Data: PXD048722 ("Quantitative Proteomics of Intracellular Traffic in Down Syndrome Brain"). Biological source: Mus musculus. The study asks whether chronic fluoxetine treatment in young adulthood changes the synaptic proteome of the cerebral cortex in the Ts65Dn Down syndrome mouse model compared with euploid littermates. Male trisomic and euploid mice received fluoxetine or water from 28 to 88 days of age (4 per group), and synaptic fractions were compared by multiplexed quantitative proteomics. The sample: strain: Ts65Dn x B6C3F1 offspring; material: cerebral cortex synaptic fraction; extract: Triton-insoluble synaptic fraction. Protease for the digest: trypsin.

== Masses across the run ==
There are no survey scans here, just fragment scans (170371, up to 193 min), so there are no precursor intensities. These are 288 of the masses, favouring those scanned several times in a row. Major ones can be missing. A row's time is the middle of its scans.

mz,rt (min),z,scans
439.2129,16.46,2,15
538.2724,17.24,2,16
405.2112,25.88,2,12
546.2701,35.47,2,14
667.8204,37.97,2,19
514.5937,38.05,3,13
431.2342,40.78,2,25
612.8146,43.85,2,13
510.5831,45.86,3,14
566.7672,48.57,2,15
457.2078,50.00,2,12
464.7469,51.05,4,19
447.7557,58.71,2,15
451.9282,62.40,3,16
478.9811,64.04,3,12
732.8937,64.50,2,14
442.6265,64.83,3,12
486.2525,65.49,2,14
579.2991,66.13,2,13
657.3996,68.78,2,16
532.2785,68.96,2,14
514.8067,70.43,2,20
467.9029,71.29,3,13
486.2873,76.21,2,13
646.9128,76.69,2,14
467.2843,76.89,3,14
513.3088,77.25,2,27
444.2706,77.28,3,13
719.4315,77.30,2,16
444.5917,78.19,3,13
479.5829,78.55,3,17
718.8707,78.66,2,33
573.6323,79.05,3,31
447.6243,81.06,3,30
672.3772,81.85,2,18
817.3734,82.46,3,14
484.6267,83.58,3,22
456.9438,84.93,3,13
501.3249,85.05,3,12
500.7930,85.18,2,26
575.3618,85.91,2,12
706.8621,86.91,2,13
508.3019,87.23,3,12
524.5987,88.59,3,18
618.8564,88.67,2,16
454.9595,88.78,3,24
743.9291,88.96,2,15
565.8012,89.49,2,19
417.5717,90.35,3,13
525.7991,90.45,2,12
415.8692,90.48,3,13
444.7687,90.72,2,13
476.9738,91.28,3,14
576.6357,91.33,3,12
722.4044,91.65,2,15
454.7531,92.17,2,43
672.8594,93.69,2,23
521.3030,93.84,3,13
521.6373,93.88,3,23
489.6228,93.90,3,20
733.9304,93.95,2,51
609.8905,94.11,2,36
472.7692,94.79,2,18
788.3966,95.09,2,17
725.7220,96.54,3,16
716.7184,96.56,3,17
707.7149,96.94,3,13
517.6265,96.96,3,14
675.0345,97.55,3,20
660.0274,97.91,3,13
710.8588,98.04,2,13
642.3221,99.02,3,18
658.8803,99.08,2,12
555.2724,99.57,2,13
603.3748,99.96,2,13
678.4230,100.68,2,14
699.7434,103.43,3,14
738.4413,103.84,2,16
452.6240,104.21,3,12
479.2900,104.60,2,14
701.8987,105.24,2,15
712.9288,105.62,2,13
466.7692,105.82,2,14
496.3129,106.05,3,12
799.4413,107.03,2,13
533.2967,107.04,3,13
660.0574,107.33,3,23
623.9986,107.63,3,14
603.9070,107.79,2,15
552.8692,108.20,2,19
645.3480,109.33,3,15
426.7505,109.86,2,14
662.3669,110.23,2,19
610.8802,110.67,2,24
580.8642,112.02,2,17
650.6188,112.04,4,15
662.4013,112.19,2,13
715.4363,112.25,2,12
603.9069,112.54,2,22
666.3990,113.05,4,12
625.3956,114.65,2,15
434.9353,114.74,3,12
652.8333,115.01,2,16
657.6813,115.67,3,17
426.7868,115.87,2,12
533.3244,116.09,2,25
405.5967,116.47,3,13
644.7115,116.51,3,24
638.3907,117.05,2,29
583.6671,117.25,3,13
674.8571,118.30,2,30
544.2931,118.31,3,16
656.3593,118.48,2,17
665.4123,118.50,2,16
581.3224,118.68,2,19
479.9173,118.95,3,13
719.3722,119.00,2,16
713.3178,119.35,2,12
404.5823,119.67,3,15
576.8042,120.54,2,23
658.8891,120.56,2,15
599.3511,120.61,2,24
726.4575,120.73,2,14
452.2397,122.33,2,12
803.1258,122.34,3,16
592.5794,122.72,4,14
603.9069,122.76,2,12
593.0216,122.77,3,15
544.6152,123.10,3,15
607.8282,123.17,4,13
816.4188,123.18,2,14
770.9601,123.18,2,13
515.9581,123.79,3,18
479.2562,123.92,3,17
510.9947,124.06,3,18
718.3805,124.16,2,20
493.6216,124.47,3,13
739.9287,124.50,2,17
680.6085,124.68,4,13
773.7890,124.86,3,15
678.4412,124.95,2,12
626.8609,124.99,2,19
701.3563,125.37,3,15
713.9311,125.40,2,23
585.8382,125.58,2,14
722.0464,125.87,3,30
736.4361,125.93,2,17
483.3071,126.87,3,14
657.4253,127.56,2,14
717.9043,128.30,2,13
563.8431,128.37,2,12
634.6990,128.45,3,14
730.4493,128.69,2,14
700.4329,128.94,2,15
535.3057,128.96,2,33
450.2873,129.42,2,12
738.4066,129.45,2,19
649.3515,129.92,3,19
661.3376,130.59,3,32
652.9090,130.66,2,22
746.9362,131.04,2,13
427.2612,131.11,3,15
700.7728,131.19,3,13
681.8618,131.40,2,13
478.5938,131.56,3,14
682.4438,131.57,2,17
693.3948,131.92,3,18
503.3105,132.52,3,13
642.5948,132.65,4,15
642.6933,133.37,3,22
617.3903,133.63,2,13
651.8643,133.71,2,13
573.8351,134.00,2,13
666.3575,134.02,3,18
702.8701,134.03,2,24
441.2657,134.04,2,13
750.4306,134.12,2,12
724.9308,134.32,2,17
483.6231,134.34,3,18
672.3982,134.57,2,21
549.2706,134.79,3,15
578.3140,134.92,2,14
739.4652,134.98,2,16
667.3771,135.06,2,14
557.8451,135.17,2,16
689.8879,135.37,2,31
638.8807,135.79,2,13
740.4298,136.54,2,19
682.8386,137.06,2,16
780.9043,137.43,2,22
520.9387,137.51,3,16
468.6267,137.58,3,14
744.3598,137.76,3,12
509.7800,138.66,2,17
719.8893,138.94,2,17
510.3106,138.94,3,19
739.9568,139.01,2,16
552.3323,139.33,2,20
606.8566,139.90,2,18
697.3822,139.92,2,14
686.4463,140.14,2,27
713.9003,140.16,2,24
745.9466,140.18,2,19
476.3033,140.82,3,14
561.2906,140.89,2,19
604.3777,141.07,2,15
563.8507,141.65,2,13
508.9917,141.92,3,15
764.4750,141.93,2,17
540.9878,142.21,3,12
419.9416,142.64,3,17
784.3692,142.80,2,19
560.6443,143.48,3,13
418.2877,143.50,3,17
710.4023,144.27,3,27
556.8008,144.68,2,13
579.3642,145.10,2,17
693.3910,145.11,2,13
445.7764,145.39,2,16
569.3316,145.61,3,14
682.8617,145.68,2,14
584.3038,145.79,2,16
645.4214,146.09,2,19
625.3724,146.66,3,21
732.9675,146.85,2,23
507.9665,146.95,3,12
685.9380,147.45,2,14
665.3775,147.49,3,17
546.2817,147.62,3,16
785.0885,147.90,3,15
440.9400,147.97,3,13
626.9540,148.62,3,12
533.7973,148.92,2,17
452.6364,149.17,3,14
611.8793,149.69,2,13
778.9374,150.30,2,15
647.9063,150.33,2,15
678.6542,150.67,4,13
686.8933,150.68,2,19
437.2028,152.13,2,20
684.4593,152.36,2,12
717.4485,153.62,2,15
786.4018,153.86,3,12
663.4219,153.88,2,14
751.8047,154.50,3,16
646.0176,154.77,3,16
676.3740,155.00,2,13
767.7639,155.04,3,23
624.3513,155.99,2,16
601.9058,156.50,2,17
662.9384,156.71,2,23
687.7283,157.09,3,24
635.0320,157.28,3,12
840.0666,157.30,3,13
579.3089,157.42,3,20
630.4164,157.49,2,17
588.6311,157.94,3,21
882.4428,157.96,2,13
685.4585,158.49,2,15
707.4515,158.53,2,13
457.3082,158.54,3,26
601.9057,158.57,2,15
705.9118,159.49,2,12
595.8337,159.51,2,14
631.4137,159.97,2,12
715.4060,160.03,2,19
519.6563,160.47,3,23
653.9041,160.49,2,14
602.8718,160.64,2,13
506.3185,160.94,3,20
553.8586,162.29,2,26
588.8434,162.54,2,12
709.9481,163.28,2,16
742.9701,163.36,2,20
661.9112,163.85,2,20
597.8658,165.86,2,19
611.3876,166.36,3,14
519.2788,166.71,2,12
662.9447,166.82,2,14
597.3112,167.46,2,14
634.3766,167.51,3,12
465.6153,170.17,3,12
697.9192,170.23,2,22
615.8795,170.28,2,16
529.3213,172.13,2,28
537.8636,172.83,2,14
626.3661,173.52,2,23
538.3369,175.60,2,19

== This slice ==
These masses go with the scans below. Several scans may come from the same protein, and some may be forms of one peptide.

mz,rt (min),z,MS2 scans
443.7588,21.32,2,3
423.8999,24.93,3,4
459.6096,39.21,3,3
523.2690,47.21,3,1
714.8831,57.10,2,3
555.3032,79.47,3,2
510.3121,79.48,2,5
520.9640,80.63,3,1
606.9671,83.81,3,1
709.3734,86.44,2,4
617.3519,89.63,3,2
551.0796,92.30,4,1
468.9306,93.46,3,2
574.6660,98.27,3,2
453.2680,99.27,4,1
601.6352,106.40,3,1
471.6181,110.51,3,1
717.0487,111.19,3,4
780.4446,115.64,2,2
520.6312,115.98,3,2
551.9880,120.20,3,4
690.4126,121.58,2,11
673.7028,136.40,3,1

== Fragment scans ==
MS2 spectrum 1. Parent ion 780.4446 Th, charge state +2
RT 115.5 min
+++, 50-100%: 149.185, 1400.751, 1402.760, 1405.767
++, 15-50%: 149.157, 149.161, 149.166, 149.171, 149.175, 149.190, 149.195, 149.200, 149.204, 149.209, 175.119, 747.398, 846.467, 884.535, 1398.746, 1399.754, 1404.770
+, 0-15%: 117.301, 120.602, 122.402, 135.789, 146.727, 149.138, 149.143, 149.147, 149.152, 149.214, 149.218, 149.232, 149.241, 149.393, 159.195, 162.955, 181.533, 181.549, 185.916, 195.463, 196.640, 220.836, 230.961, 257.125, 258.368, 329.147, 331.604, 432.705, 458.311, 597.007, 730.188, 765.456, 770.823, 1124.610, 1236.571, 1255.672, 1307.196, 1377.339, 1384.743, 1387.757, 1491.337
Interpretation: (+304.21)-NQEAVQQLLGR
Confidence: 0.90
Peak identities: 175.12 [y1], 458.31 [y4], 747.40 [b4], 846.47 [b5], 884.54 [y8], 1124.61 [y10-17]

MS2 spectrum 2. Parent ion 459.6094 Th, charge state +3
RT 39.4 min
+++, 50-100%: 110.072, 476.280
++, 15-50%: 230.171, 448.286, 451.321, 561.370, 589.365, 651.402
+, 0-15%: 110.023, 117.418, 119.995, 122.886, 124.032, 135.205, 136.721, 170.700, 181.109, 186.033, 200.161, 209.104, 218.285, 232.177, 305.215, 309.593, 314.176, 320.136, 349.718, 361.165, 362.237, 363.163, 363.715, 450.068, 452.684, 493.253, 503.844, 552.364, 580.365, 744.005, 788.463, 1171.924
Interpretation: (+304.21)-GNIHAEK(+304.21)
Confidence: 0.99
Peak identities: 110.07 [imm H], 181.11 [int. HA-28], 209.10 [int. HA], 305.22 [intact tag], 362.24 [b1], 363.72 [b4^2], 448.29 [a2], 451.32 [y1], 476.28 [b2], 561.37 [a3], 580.37 [y2], 589.37 [b3], 651.40 [y3], 788.46 [y4]

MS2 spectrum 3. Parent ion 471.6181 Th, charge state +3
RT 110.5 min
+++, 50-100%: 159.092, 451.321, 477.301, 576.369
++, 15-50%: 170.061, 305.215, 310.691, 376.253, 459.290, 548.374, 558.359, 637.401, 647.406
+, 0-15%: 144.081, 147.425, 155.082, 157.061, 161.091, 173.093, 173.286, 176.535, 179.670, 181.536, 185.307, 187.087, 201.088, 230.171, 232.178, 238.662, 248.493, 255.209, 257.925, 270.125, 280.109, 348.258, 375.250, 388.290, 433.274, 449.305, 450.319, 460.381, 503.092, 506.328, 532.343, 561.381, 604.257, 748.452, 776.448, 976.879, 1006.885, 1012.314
Interpretation: (+304.21)-ATVAEWK(+304.21)
Confidence: 0.98
Peak identities: 159.09 [imm W], 173.09 [int. AE-28], 201.09 [int. AE], 305.22 [intact tag], 310.69 [y2-17^2], 348.26 [a1], 376.25 [b1], 449.31 [a2], 451.32 [y1], 459.29 [b2-18], 477.30 [b2], 548.37 [a3], 558.36 [b3-18], 576.37 [b3], 637.40 [y2], 647.41 [b4], 748.45 [a5], 776.45 [b5]

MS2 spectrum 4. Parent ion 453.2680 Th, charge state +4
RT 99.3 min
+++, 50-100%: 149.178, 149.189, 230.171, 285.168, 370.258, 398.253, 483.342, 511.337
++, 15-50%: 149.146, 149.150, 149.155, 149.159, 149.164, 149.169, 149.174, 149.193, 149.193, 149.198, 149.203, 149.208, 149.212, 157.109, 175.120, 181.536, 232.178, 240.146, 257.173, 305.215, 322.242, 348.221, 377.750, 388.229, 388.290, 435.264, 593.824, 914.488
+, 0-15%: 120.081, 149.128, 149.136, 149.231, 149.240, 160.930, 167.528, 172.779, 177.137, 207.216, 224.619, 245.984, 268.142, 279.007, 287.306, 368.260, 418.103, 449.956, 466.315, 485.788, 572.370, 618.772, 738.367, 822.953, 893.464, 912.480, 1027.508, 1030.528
Interpretation: RQLLLDTTDK(+304.21)FR
Confidence: 0.99
Peak identities: 120.08 [imm F], 157.11 [y1-18], 175.12 [y1], 257.17 [a2], 268.14 [b2-17], 285.17 [b2], 305.22 [intact tag], 370.26 [a3], 377.75 [y3^2], 398.25 [b3], 435.26 [y4^2], 483.34 [a4], 485.79 [y5^2], 511.34 [b4], 593.82 [y7^2]

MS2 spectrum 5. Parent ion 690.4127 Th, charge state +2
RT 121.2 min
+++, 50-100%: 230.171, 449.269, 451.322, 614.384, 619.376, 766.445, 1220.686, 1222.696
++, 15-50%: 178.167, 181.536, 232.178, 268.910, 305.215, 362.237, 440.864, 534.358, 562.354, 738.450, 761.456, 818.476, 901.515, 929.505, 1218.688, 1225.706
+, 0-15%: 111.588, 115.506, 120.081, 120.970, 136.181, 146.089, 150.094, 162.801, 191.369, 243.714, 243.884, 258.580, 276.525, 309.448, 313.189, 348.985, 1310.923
Interpretation: (+304.21)-GSLGFYK(+304.21)
Confidence: 0.99
Peak identities: 120.08 [imm F], 305.22 [intact tag], 362.24 [b1], 449.27 [b2], 451.32 [y1], 534.36 [a3], 562.35 [b3], 614.38 [y2], 619.38 [b4], 738.45 [a5], 761.46 [y3], 766.45 [b5], 818.48 [y4], 901.52 [a6], 929.51 [b6]

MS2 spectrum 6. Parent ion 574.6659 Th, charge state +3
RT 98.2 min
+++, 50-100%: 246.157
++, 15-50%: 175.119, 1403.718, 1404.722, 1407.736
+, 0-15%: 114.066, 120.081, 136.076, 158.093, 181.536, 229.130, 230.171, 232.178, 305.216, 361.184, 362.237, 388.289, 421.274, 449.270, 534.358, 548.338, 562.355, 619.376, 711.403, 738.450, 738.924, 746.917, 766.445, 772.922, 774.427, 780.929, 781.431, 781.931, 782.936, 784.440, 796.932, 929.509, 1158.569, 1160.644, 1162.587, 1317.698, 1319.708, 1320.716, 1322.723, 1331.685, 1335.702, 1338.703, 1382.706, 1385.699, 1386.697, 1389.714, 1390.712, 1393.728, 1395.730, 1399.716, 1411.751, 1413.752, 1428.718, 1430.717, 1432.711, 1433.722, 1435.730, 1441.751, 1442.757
Compared with scan 5, this peptide measures about 342.17 Da heavier. Shared peaks include that scan's b1, b2, b3, b4, b5 and b6. Moved by the same mass: that scan's y4 to 1160.64 (y7 here).
Interpretation: (+304.21)-GSLGFYK(+304.21)DAR
Confidence: 0.99
Peak identities: 120.08 [imm F], 136.08 [imm Y], 158.09 [y1-17], 175.12 [y1], 229.13 [y2-17], 246.16 [y2], 305.22 [intact tag], 361.18 [y3], 362.24 [b1], 421.27 [a2], 449.27 [b2], 534.36 [a3], 548.34 [int. K(+304.21)D], 562.36 [b3], 619.38 [b4], 711.40 [int. YK(+304.21)D], 738.45 [a5], 738.92 [b8^2], 766.45 [b5], 929.51 [b6], 1160.64 [y7]

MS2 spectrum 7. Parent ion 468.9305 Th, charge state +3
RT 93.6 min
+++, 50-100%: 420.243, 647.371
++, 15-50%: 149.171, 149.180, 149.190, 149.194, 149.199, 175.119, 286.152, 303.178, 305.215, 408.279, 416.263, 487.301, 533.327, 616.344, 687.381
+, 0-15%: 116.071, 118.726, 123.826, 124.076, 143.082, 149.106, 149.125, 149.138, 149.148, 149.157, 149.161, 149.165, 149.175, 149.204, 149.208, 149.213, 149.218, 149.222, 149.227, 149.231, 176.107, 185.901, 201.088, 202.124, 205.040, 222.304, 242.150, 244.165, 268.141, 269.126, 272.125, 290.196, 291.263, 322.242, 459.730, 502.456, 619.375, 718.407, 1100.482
Interpretation: (+304.21)-DLNAAEALQR
Confidence: 0.99
Peak identities: 143.08 [int. AA], 175.12 [y1], 201.09 [int. AE], 242.15 [int. LQ], 272.13 [int. AAE], 286.15 [y2-17], 303.18 [y2], 305.22 [intact tag], 416.26 [y3], 420.24 [b1], 487.30 [y4], 533.33 [b2], 616.34 [y5], 619.38 [a3], 647.37 [b3], 687.38 [y6], 718.41 [b4]

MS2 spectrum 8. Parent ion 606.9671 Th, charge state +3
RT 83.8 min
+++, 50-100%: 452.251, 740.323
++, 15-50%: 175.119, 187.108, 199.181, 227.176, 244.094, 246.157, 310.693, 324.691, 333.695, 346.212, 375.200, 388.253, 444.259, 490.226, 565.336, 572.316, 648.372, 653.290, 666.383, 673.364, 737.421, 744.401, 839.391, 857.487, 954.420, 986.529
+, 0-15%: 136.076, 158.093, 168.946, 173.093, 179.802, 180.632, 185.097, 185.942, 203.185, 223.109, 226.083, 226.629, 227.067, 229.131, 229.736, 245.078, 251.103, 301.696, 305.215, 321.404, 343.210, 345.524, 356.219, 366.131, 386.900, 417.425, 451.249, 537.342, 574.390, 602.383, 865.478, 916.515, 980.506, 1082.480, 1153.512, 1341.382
Interpretation: (+304.21)-M(+15.99)LTAQDVSYDEAR
Confidence: 0.99
Peak identities: 136.08 [imm Y], 158.09 [y1-17], 173.09 [int. TA], 175.12 [y1], 187.11 [int. VS], 223.11 [int. SY-28], 227.07 [int. DE-18], 229.13 [y2-17], 244.09 [int. QD], 245.08 [int. DE], 246.16 [y2], 251.10 [int. SY], 305.22 [intact tag], 366.13 [int. SYD], 375.20 [y3], 452.25 [b1], 490.23 [y4], 537.34 [a2], 565.34 [b2], 602.38 [b3-64], 648.37 [b3-18], 653.29 [y5], 666.38 [b3], 737.42 [b4], 740.32 [y6], 839.39 [y7], 865.48 [b5], 954.42 [y8], 980.51 [b6], 1082.48 [y9], 1153.51 [y10]

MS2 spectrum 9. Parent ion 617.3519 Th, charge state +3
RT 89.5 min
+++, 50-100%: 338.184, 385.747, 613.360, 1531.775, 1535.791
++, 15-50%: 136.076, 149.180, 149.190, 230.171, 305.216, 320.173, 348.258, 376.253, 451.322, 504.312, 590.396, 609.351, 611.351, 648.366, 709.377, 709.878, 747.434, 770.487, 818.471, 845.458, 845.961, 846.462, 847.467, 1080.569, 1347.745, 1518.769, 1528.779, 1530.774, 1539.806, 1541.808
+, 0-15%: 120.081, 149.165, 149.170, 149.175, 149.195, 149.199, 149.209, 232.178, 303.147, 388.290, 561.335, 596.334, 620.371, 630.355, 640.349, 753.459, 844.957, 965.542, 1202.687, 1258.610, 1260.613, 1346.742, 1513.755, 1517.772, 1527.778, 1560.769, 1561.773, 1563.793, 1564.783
Interpretation: (+304.21)-AQGSVAFDYRK(+304.21)
Confidence: 0.99
Peak identities: 120.08 [imm F], 136.08 [imm Y], 305.22 [intact tag], 348.26 [a1], 376.25 [b1], 385.75 [y3^2], 451.32 [y1], 504.31 [b2], 561.34 [b3], 590.40 [y2-17], 611.35 [p-18^3], 620.37 [a4], 630.36 [b4-18], 648.37 [b4], 747.43 [b5], 753.46 [y3-17], 770.49 [y3], 818.47 [b6], 965.54 [b7], 1080.57 [b8], 1202.69 [y7], 1346.74 [y9], 1347.75 [y9+i]

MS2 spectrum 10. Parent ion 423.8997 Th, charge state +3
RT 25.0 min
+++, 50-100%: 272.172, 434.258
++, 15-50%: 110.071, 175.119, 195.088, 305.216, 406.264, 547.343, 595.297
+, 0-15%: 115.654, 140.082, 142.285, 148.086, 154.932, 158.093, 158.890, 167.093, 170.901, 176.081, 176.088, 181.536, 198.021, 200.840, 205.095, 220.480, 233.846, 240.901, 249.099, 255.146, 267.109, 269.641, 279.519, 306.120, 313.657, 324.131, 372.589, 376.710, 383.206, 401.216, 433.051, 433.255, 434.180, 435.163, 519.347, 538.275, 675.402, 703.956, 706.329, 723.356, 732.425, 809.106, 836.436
Interpretation: (+304.21)-EIQGHEPR
Confidence: 0.99
Peak identities: 110.07 [imm H], 158.09 [y1-17], 167.09 [int. GH-28], 175.12 [y1], 195.09 [int. GH], 249.10 [int. HE-18], 255.15 [y2-17], 267.11 [int. HE], 269.64 [y4^2], 272.17 [y2], 305.22 [intact tag], 306.12 [int. GHE-18], 324.13 [int. GHE], 383.21 [y3-18], 401.22 [y3], 406.26 [a1], 434.26 [b1], 519.35 [a2], 538.28 [y4], 547.34 [b2], 595.30 [y5], 675.40 [b3], 706.33 [y6-17], 723.36 [y6], 732.43 [b4], 836.44 [y7]

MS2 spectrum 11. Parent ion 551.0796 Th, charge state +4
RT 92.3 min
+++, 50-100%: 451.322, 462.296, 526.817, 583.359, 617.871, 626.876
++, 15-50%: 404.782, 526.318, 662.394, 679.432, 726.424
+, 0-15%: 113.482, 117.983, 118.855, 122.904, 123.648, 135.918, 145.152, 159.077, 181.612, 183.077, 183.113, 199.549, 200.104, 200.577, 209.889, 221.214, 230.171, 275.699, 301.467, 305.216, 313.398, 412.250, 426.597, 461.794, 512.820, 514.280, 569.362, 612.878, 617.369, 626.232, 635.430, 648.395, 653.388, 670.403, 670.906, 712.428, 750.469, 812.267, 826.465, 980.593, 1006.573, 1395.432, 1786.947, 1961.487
Interpretation: (+304.21)-AK(+304.21)DELSAQAEVK(+304.21)
Confidence: 0.99
Peak identities: 159.08 [int. SA], 200.10 [int. AQ], 275.70 [y2^2], 305.22 [intact tag], 404.78 [b2^2], 451.32 [y1], 462.30 [b3^2], 526.82 [b4^2], 583.36 [b5^2], 617.87 [b6-18^2], 626.88 [b6^2], 653.39 [b7-18^2], 662.39 [b7^2], 679.43 [y3], 726.42 [b8^2], 750.47 [y4], 826.47 [b10^2]

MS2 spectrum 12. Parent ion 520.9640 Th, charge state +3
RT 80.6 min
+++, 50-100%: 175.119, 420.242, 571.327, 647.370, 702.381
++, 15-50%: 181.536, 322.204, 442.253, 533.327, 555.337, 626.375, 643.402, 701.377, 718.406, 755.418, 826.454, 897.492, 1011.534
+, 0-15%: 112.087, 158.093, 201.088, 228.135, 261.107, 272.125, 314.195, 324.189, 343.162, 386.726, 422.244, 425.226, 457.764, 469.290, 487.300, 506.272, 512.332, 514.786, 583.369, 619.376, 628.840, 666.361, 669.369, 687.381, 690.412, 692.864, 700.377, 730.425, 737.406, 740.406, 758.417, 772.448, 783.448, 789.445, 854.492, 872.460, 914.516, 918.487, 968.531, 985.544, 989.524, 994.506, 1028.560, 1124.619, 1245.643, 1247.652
Against scan 7, this peptide measures about 156.10 Da heavier. Shared peaks include scan 7's b1, b2, b3, b4 and y1. Moved by the same mass: scan 7's y4 to 643.40 (y5 here), y5 to 772.45 (y6 here).
Interpretation: (+304.21)-DLNAAEALQRR
Confidence: 0.99
Peak identities: 112.09 [imm R-17], 158.09 [y1-17], 175.12 [y1], 201.09 [int. AE], 228.14 [int. LN], 272.13 [int. AAE], 314.20 [y2-17], 322.20 [y5^2], 343.16 [int. AAEA], 386.73 [y6^2], 420.24 [b1], 422.24 [y7^2], 442.25 [y3-17], 457.76 [y8^2], 469.29 [int. ALQR], 506.27 [y9-17^2], 514.79 [y9^2], 533.33 [b2], 555.34 [y4-17], 571.33 [y10^2], 619.38 [a3], 626.38 [y5-17], 643.40 [y5], 647.37 [b3], 690.41 [a4], 701.38 [b4-17], 718.41 [b4], 755.42 [y6-17], 772.45 [y6], 789.45 [b5], 826.45 [y7-17], 897.49 [y8-17], 914.52 [y8], 918.49 [b6], 989.52 [b7], 1011.53 [y9-17], 1028.56 [y9], 1124.62 [y10-17]

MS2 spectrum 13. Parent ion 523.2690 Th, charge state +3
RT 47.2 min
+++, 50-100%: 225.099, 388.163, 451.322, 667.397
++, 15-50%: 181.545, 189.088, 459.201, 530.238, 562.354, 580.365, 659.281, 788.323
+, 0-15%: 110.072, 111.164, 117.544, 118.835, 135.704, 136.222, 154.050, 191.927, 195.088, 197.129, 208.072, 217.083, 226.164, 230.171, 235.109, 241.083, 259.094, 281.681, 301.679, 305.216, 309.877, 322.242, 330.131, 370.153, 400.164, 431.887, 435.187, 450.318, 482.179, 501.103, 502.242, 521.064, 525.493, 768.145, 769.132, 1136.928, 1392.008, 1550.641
Interpretation: SHYAAEEISEK(+304.21)
Confidence: 0.99
Peak identities: 110.07 [imm H], 189.09 [int. SE-28], 217.08 [int. SE], 225.10 [b2], 226.16 [y1^2], 235.11 [int. YA], 241.08 [int. EE-18], 259.09 [int. EE], 281.68 [y2-18^2], 305.22 [intact tag], 330.13 [int. AEE], 370.15 [b3-18], 388.16 [b3], 435.19 [int. YAAE], 451.32 [y1], 459.20 [b4], 502.24 [a5], 530.24 [b5], 562.35 [y2-18], 580.37 [y2], 659.28 [b6], 667.40 [y3], 788.32 [b7]

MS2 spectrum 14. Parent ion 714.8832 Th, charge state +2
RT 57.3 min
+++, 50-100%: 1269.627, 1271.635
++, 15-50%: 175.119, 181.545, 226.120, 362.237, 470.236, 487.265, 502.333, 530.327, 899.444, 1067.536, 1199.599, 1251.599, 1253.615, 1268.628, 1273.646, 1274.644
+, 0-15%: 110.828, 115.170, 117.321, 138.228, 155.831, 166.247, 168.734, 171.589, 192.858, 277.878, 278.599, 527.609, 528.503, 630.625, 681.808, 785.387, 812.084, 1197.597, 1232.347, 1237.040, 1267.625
Interpretation: (+304.21)-GPAPSPMPQSR
Confidence: 0.90
Peak identities: 175.12 [y1], 362.24 [b1], 470.24 [y4-17], 487.27 [y4], 502.33 [a3], 530.33 [b3], 899.44 [y8], 1067.54 [y10]

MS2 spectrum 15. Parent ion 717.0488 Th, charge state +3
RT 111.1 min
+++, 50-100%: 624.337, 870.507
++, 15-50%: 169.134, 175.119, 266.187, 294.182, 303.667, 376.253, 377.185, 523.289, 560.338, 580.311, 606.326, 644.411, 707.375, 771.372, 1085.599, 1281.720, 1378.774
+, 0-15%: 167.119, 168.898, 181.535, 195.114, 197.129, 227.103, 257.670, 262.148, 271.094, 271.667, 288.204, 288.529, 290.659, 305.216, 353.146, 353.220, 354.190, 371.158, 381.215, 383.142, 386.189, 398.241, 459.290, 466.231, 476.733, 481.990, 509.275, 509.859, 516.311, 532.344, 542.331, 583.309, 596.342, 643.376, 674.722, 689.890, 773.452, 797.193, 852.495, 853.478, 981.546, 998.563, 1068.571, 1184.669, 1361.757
Interpretation: (+304.21)-AM(+15.99)TM(+15.99)PPVSQPEGSIVLR
Confidence: 0.99
Peak identities: 167.12 [int. PP-28], 169.13 [int. PV-28], 175.12 [y1], 195.11 [int. PP], 197.13 [int. PV], 227.10 [int. PE], 288.20 [y2], 294.18 [int. PPV], 305.22 [intact tag], 371.16 [int. PEGS], 376.25 [b1], 381.22 [int. PPVS], 459.29 [b2-64], 509.28 [y14^3], 523.29 [b2], 560.34 [b3-64], 583.31 [int. PEGSIV], 596.34 [a3], 606.33 [b3-18], 624.34 [b3], 644.41 [y6], 689.89 [y13^2], 707.38 [b4-64], 771.37 [b4], 773.45 [y7], 852.50 [y8-18], 853.48 [y8-17], 870.51 [y8], 981.55 [y9-17], 998.56 [y9], 1068.57 [y10-17], 1085.60 [y10], 1184.67 [y11], 1281.72 [y12], 1361.76 [y13-17], 1378.77 [y13]

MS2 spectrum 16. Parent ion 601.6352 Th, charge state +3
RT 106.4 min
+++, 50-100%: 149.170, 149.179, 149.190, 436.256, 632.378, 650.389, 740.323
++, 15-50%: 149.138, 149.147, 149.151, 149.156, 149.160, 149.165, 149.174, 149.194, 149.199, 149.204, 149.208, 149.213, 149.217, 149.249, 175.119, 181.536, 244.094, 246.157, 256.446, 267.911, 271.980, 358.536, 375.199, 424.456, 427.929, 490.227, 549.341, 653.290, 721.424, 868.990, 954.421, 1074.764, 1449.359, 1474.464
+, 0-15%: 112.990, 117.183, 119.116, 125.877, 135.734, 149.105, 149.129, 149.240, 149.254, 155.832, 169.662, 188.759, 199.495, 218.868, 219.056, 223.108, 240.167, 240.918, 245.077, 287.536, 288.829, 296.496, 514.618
Relative to scan 8, the neutral mass is about 16.00 Da lighter. The peaks in common include that scan's y1, y2, y3, y4, y5, y6 and y8. Shifted by that mass: that scan's b1 to 436.26, b2 to 549.34, b3 to 650.39, b4 to 721.42.
Interpretation: (+304.21)-MLTAQDVSYDEAR
Confidence: 0.99
Peak identities: 175.12 [y1], 246.16 [y2], 375.20 [y3], 436.26 [b1], 490.23 [y4], 549.34 [b2], 632.38 [b3-18], 650.39 [b3], 653.29 [y5], 721.42 [b4], 740.32 [y6], 954.42 [y8]

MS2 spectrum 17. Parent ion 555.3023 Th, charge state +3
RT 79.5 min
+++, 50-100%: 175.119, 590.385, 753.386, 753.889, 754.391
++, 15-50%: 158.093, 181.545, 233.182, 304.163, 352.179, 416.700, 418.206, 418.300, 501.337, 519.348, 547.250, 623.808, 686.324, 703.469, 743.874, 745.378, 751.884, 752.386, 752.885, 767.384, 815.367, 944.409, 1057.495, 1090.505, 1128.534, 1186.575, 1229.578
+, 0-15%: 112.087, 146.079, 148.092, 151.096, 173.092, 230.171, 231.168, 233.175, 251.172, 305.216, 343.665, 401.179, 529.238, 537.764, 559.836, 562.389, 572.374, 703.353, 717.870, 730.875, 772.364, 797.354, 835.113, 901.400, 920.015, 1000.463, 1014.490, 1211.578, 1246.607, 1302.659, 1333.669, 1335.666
Interpretation: (+304.21)-LTALEERENER
Confidence: 0.99
Peak identities: 112.09 [imm R-17], 158.09 [y1-17], 173.09 [int. TA], 175.12 [y1], 304.16 [y2], 305.22 [intact tag], 343.67 [y5-17^2], 352.18 [y5^2], 401.18 [y3-17], 416.70 [y6^2], 418.21 [y3], 418.30 [b1], 501.34 [b2-18], 519.35 [b2], 529.24 [y4-18], 537.76 [y8^2], 547.25 [y4], 562.39 [a3], 572.37 [b3-18], 590.39 [b3], 623.81 [y10^2], 686.32 [y5-17], 703.35 [y5], 703.47 [b4], 815.37 [y6-17], 944.41 [y7-17], 1057.50 [y8-17], 1128.53 [y9-17], 1229.58 [y10-17], 1246.61 [y10]

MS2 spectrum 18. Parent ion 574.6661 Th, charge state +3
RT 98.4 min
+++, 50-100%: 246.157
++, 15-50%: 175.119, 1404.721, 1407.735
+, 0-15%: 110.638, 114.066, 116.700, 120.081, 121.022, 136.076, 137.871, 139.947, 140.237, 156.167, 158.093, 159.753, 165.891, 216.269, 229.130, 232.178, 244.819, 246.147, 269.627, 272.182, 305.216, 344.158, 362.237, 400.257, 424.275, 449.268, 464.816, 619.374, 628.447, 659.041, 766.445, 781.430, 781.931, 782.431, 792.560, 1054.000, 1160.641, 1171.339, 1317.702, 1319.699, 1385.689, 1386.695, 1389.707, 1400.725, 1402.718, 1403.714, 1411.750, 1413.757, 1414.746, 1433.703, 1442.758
The same precursor as scan 6 and at about the same time. Shared peaks include that scan's b1, b2, b4, b5, y1, y2 and y7.
Interpretation: (+304.21)-GSLGFYK(+304.21)DAR
Confidence: 0.99
Peak identities: 120.08 [imm F], 136.08 [imm Y], 158.09 [y1-17], 175.12 [y1], 229.13 [y2-17], 246.16 [y2], 305.22 [intact tag], 344.16 [y3-17], 362.24 [b1], 449.27 [b2], 619.37 [b4], 766.45 [b5], 1160.64 [y7]

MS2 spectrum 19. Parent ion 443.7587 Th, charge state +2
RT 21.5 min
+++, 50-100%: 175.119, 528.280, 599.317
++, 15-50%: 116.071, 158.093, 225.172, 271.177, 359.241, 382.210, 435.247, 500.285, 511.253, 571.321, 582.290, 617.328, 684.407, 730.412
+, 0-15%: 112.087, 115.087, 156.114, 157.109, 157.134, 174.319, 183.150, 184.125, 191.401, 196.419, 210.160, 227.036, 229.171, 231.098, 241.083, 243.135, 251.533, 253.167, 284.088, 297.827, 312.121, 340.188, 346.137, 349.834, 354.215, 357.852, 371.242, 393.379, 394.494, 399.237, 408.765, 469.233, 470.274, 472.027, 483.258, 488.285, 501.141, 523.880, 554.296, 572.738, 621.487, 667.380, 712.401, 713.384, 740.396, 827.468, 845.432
Interpretation: RLEEALR
Confidence: 0.98
Peak identities: 112.09 [imm R-17], 157.11 [y1-18], 158.09 [y1-17], 175.12 [y1], 243.14 [int. LE], 253.17 [b2-17], 271.18 [y2-17], 359.24 [y3], 371.24 [a3], 382.21 [b3-17], 399.24 [b3], 435.25 [p-17^2], 470.27 [y4-18], 488.29 [y4], 500.29 [a4], 511.25 [b4-17], 528.28 [b4], 571.32 [a5], 582.29 [b5-17], 599.32 [b5], 617.33 [y5], 684.41 [a6], 712.40 [b6], 713.38 [y6-17], 730.41 [y6]

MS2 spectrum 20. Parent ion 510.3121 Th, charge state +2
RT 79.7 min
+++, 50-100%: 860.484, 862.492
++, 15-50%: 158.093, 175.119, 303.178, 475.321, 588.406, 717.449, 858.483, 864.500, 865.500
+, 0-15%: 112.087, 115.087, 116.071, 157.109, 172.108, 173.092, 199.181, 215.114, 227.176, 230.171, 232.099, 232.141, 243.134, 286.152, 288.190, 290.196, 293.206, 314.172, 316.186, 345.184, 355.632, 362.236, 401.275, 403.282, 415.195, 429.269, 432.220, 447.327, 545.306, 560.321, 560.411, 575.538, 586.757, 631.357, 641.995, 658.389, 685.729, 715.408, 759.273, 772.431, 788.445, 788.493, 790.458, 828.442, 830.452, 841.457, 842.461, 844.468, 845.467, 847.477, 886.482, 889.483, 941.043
Interpretation: (+304.21)-GLLEAGR
Confidence: 0.99
Peak identities: 112.09 [imm R-17], 157.11 [y1-18], 158.09 [y1-17], 175.12 [y1], 215.11 [y2-17], 232.14 [y2], 286.15 [y3-17], 303.18 [y3], 314.17 [int. LEA], 362.24 [b1], 415.20 [y4-17], 432.22 [y4], 447.33 [a2], 475.32 [b2], 545.31 [y5], 560.41 [a3], 588.41 [b3], 658.39 [y6], 717.45 [b4], 788.49 [b5]

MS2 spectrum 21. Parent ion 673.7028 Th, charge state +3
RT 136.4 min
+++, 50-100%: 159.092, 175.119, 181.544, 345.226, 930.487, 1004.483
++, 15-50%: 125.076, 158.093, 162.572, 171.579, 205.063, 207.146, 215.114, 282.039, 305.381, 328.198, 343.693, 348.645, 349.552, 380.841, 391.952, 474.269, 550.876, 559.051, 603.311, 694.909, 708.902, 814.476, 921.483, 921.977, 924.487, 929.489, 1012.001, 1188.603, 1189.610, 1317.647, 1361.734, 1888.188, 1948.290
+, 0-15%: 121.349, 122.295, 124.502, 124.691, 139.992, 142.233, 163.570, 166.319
Interpretation: (+304.21)-QRLEALGTGWEELGR
Confidence: 0.99
Peak identities: 158.09 [y1-17], 159.09 [imm W], 175.12 [y1], 215.11 [y2-17], 328.20 [y3-17], 345.23 [y3], 474.27 [y4], 603.31 [y5], 708.90 [b10^2], 814.48 [b4-17], 1004.48 [y9], 1188.60 [y11], 1317.65 [y12]

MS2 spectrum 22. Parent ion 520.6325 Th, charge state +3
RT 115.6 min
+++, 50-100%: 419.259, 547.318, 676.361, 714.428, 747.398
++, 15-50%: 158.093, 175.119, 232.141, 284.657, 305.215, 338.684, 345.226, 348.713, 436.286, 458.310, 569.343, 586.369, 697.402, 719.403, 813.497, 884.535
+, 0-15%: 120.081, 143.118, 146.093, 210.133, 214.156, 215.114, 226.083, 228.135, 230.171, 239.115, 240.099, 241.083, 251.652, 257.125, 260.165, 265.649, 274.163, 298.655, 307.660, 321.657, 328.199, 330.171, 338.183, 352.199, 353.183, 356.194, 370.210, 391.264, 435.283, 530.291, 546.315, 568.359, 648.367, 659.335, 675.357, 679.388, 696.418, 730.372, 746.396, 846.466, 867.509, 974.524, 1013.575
The same neutral mass as scan 1, in a different charge state and at about the same time. Shared peaks include that scan's b4, b5, y1, y4 and y8.
Interpretation: (+304.21)-NQEAVQQLLGR
Confidence: 0.99
Peak identities: 158.09 [y1-17], 175.12 [y1], 215.11 [y2-17], 228.14 [int. VQ], 232.14 [y2], 257.13 [int. QQ], 305.22 [intact tag], 328.20 [y3-17], 345.23 [y3], 356.19 [int. VQQ], 370.21 [int. QQL], 391.26 [a1], 419.26 [b1], 458.31 [y4], 530.29 [b2-17], 547.32 [b2], 569.34 [y5-17], 586.37 [y5], 648.37 [a3], 659.34 [b3-17], 676.36 [b3], 697.40 [y6-17], 714.43 [y6], 719.40 [a4], 730.37 [b4-17], 747.40 [b4], 813.50 [y7], 846.47 [b5], 867.51 [y8-17], 884.54 [y8], 974.52 [b6], 1013.58 [y9]

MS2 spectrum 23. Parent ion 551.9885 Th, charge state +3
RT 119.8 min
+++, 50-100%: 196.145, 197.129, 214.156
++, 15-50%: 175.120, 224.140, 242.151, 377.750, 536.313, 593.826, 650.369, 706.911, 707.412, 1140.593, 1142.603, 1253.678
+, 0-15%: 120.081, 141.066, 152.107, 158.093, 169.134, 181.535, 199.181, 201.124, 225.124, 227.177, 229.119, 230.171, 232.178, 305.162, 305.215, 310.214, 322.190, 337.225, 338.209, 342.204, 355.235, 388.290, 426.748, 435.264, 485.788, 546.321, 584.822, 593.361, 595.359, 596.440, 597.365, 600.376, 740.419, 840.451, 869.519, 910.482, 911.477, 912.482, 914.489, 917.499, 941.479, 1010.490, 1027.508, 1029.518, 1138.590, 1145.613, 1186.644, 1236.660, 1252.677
Relative to scan 4, this peptide measures about 156.10 Da lighter. Recurring here: that scan's y1, y3^2, y4^2, y5^2 and y7^2. Shifted by that mass: that scan's b3 to 242.15 (b2 here), b4 to 355.24 (b3 here).
Interpretation: QLLLDTTDK(+304.21)FR
Confidence: 0.99
Peak identities: 120.08 [imm F], 158.09 [y1-17], 175.12 [y1], 199.18 [int. LL-28], 201.12 [int. LD-28], 214.16 [a2], 224.14 [b2-18], 225.12 [b2-17], 227.18 [int. LL], 229.12 [int. LD], 242.15 [b2], 305.16 [y2-17], 305.22 [intact tag], 322.19 [y2], 337.23 [b3-18], 338.21 [b3-17], 342.20 [int. LLD], 355.24 [b3], 377.75 [y3^2], 426.75 [y4-17^2], 435.26 [y4^2], 485.79 [y5^2], 536.31 [y6^2], 546.32 [p-17^3], 584.82 [y7-18^2], 593.83 [y7^2], 650.37 [y8^2], 706.91 [y9^2], 707.41 [y9^2+i], 869.52 [y4], 1186.64 [y7]

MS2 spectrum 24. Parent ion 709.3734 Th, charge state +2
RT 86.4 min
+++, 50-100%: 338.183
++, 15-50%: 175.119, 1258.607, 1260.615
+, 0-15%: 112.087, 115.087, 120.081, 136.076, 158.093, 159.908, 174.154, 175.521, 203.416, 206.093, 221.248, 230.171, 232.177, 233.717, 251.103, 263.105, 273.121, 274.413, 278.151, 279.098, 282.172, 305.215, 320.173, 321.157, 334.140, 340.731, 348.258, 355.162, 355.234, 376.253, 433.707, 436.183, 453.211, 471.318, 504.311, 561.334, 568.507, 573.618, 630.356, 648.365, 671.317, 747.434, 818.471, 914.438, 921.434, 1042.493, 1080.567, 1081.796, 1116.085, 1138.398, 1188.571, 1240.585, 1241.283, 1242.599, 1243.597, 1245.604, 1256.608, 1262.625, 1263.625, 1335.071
Compared with scan 9, this peptide measures about 432.30 Da lighter. Shared peaks include that scan's b1, b2, b3, b4, b5, b6 and b8. Shifted by that mass: scan 9's y3 to 338.18 (y2 here), y9 to 914.44 (y8 here).
Interpretation: (+304.21)-AQGSVAFDYR
Confidence: 0.99
Peak identities: 112.09 [imm R-17], 120.08 [imm F], 136.08 [imm Y], 158.09 [y1-17], 175.12 [y1], 251.10 [int. DY-28], 263.11 [int. FD], 273.12 [int. QGS], 279.10 [int. DY], 305.22 [intact tag], 320.17 [y2-18], 321.16 [y2-17], 334.14 [int. AFD], 338.18 [y2], 348.26 [a1], 376.25 [b1], 436.18 [y3-17], 453.21 [y3], 504.31 [b2], 561.33 [b3], 630.36 [b4-18], 648.37 [b4], 671.32 [y5], 747.43 [b5], 818.47 [b6], 914.44 [y8], 1042.49 [y9], 1080.57 [b8]

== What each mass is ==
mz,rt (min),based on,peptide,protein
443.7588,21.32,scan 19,RLEEALR,Sptbn2
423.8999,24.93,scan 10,(+304.21)-EIQGHEPR,Sptbn2
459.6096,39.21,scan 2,(+304.21)-GNIHAEK(+304.21),Sptbn2
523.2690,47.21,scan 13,SHYAAEEISEK(+304.21),Sptbn2
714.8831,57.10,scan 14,(+304.21)-GPAPSPMPQSR,Sptbn2
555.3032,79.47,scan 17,(+304.21)-LTALEERENER,Sptbn2
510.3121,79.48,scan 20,(+304.21)-GLLEAGR,Sptbn2
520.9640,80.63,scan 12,(+304.21)-DLNAAEALQRR,Sptbn2
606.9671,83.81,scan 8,(+304.21)-M(+15.99)LTAQDVSYDEAR,Sptbn2
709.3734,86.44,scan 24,(+304.21)-AQGSVAFDYR,Sptbn2
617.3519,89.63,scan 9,(+304.21)-AQGSVAFDYRK(+304.21),Sptbn2
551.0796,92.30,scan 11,(+304.21)-AK(+304.21)DELSAQAEVK(+304.21),Sptbn2
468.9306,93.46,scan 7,(+304.21)-DLNAAEALQR,Sptbn2
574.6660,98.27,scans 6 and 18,(+304.21)-GSLGFYK(+304.21)DAR,Sptbn2
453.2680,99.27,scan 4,RQLLLDTTDK(+304.21)FR,Sptbn2
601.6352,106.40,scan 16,(+304.21)-MLTAQDVSYDEAR,Sptbn2
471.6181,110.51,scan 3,(+304.21)-ATVAEWK(+304.21),Sptbn2
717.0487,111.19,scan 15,(+304.21)-AM(+15.99)TM(+15.99)PPVSQPEGSIVLR,Sptbn2
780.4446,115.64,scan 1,(+304.21)-NQEAVQQLLGR,Sptbn2
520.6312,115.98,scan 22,(+304.21)-NQEAVQQLLGR,Sptbn2
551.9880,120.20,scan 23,QLLLDTTDK(+304.21)FR,Sptbn2
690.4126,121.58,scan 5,(+304.21)-GSLGFYK(+304.21),Sptbn2
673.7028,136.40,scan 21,(+304.21)-QRLEALGTGWEELGR,Sptbn2

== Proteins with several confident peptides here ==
- Scans 1, 2, 3, 4, 5, 6, 7, 8, 9, 10, 11, 12, 13, 14, 15, 16, 17, 18, 19, 20, 21, 22, 23 and 24: 21 peptides of Spectrin beta chain (Sptbn2, Q68FG2). These scans cover residues 1145-1159, 1230-1236, 1242-1248, 1263-1273, 1298-1310, 1536-1543, 1583-1589, 1617-1628, 1770-1776, 1831-1841, 1900-1911, 1977-1987, 2075-2085, 2188-2198, 2253-2262, 2281-2291 and 2352-2368 of its 2388 residues.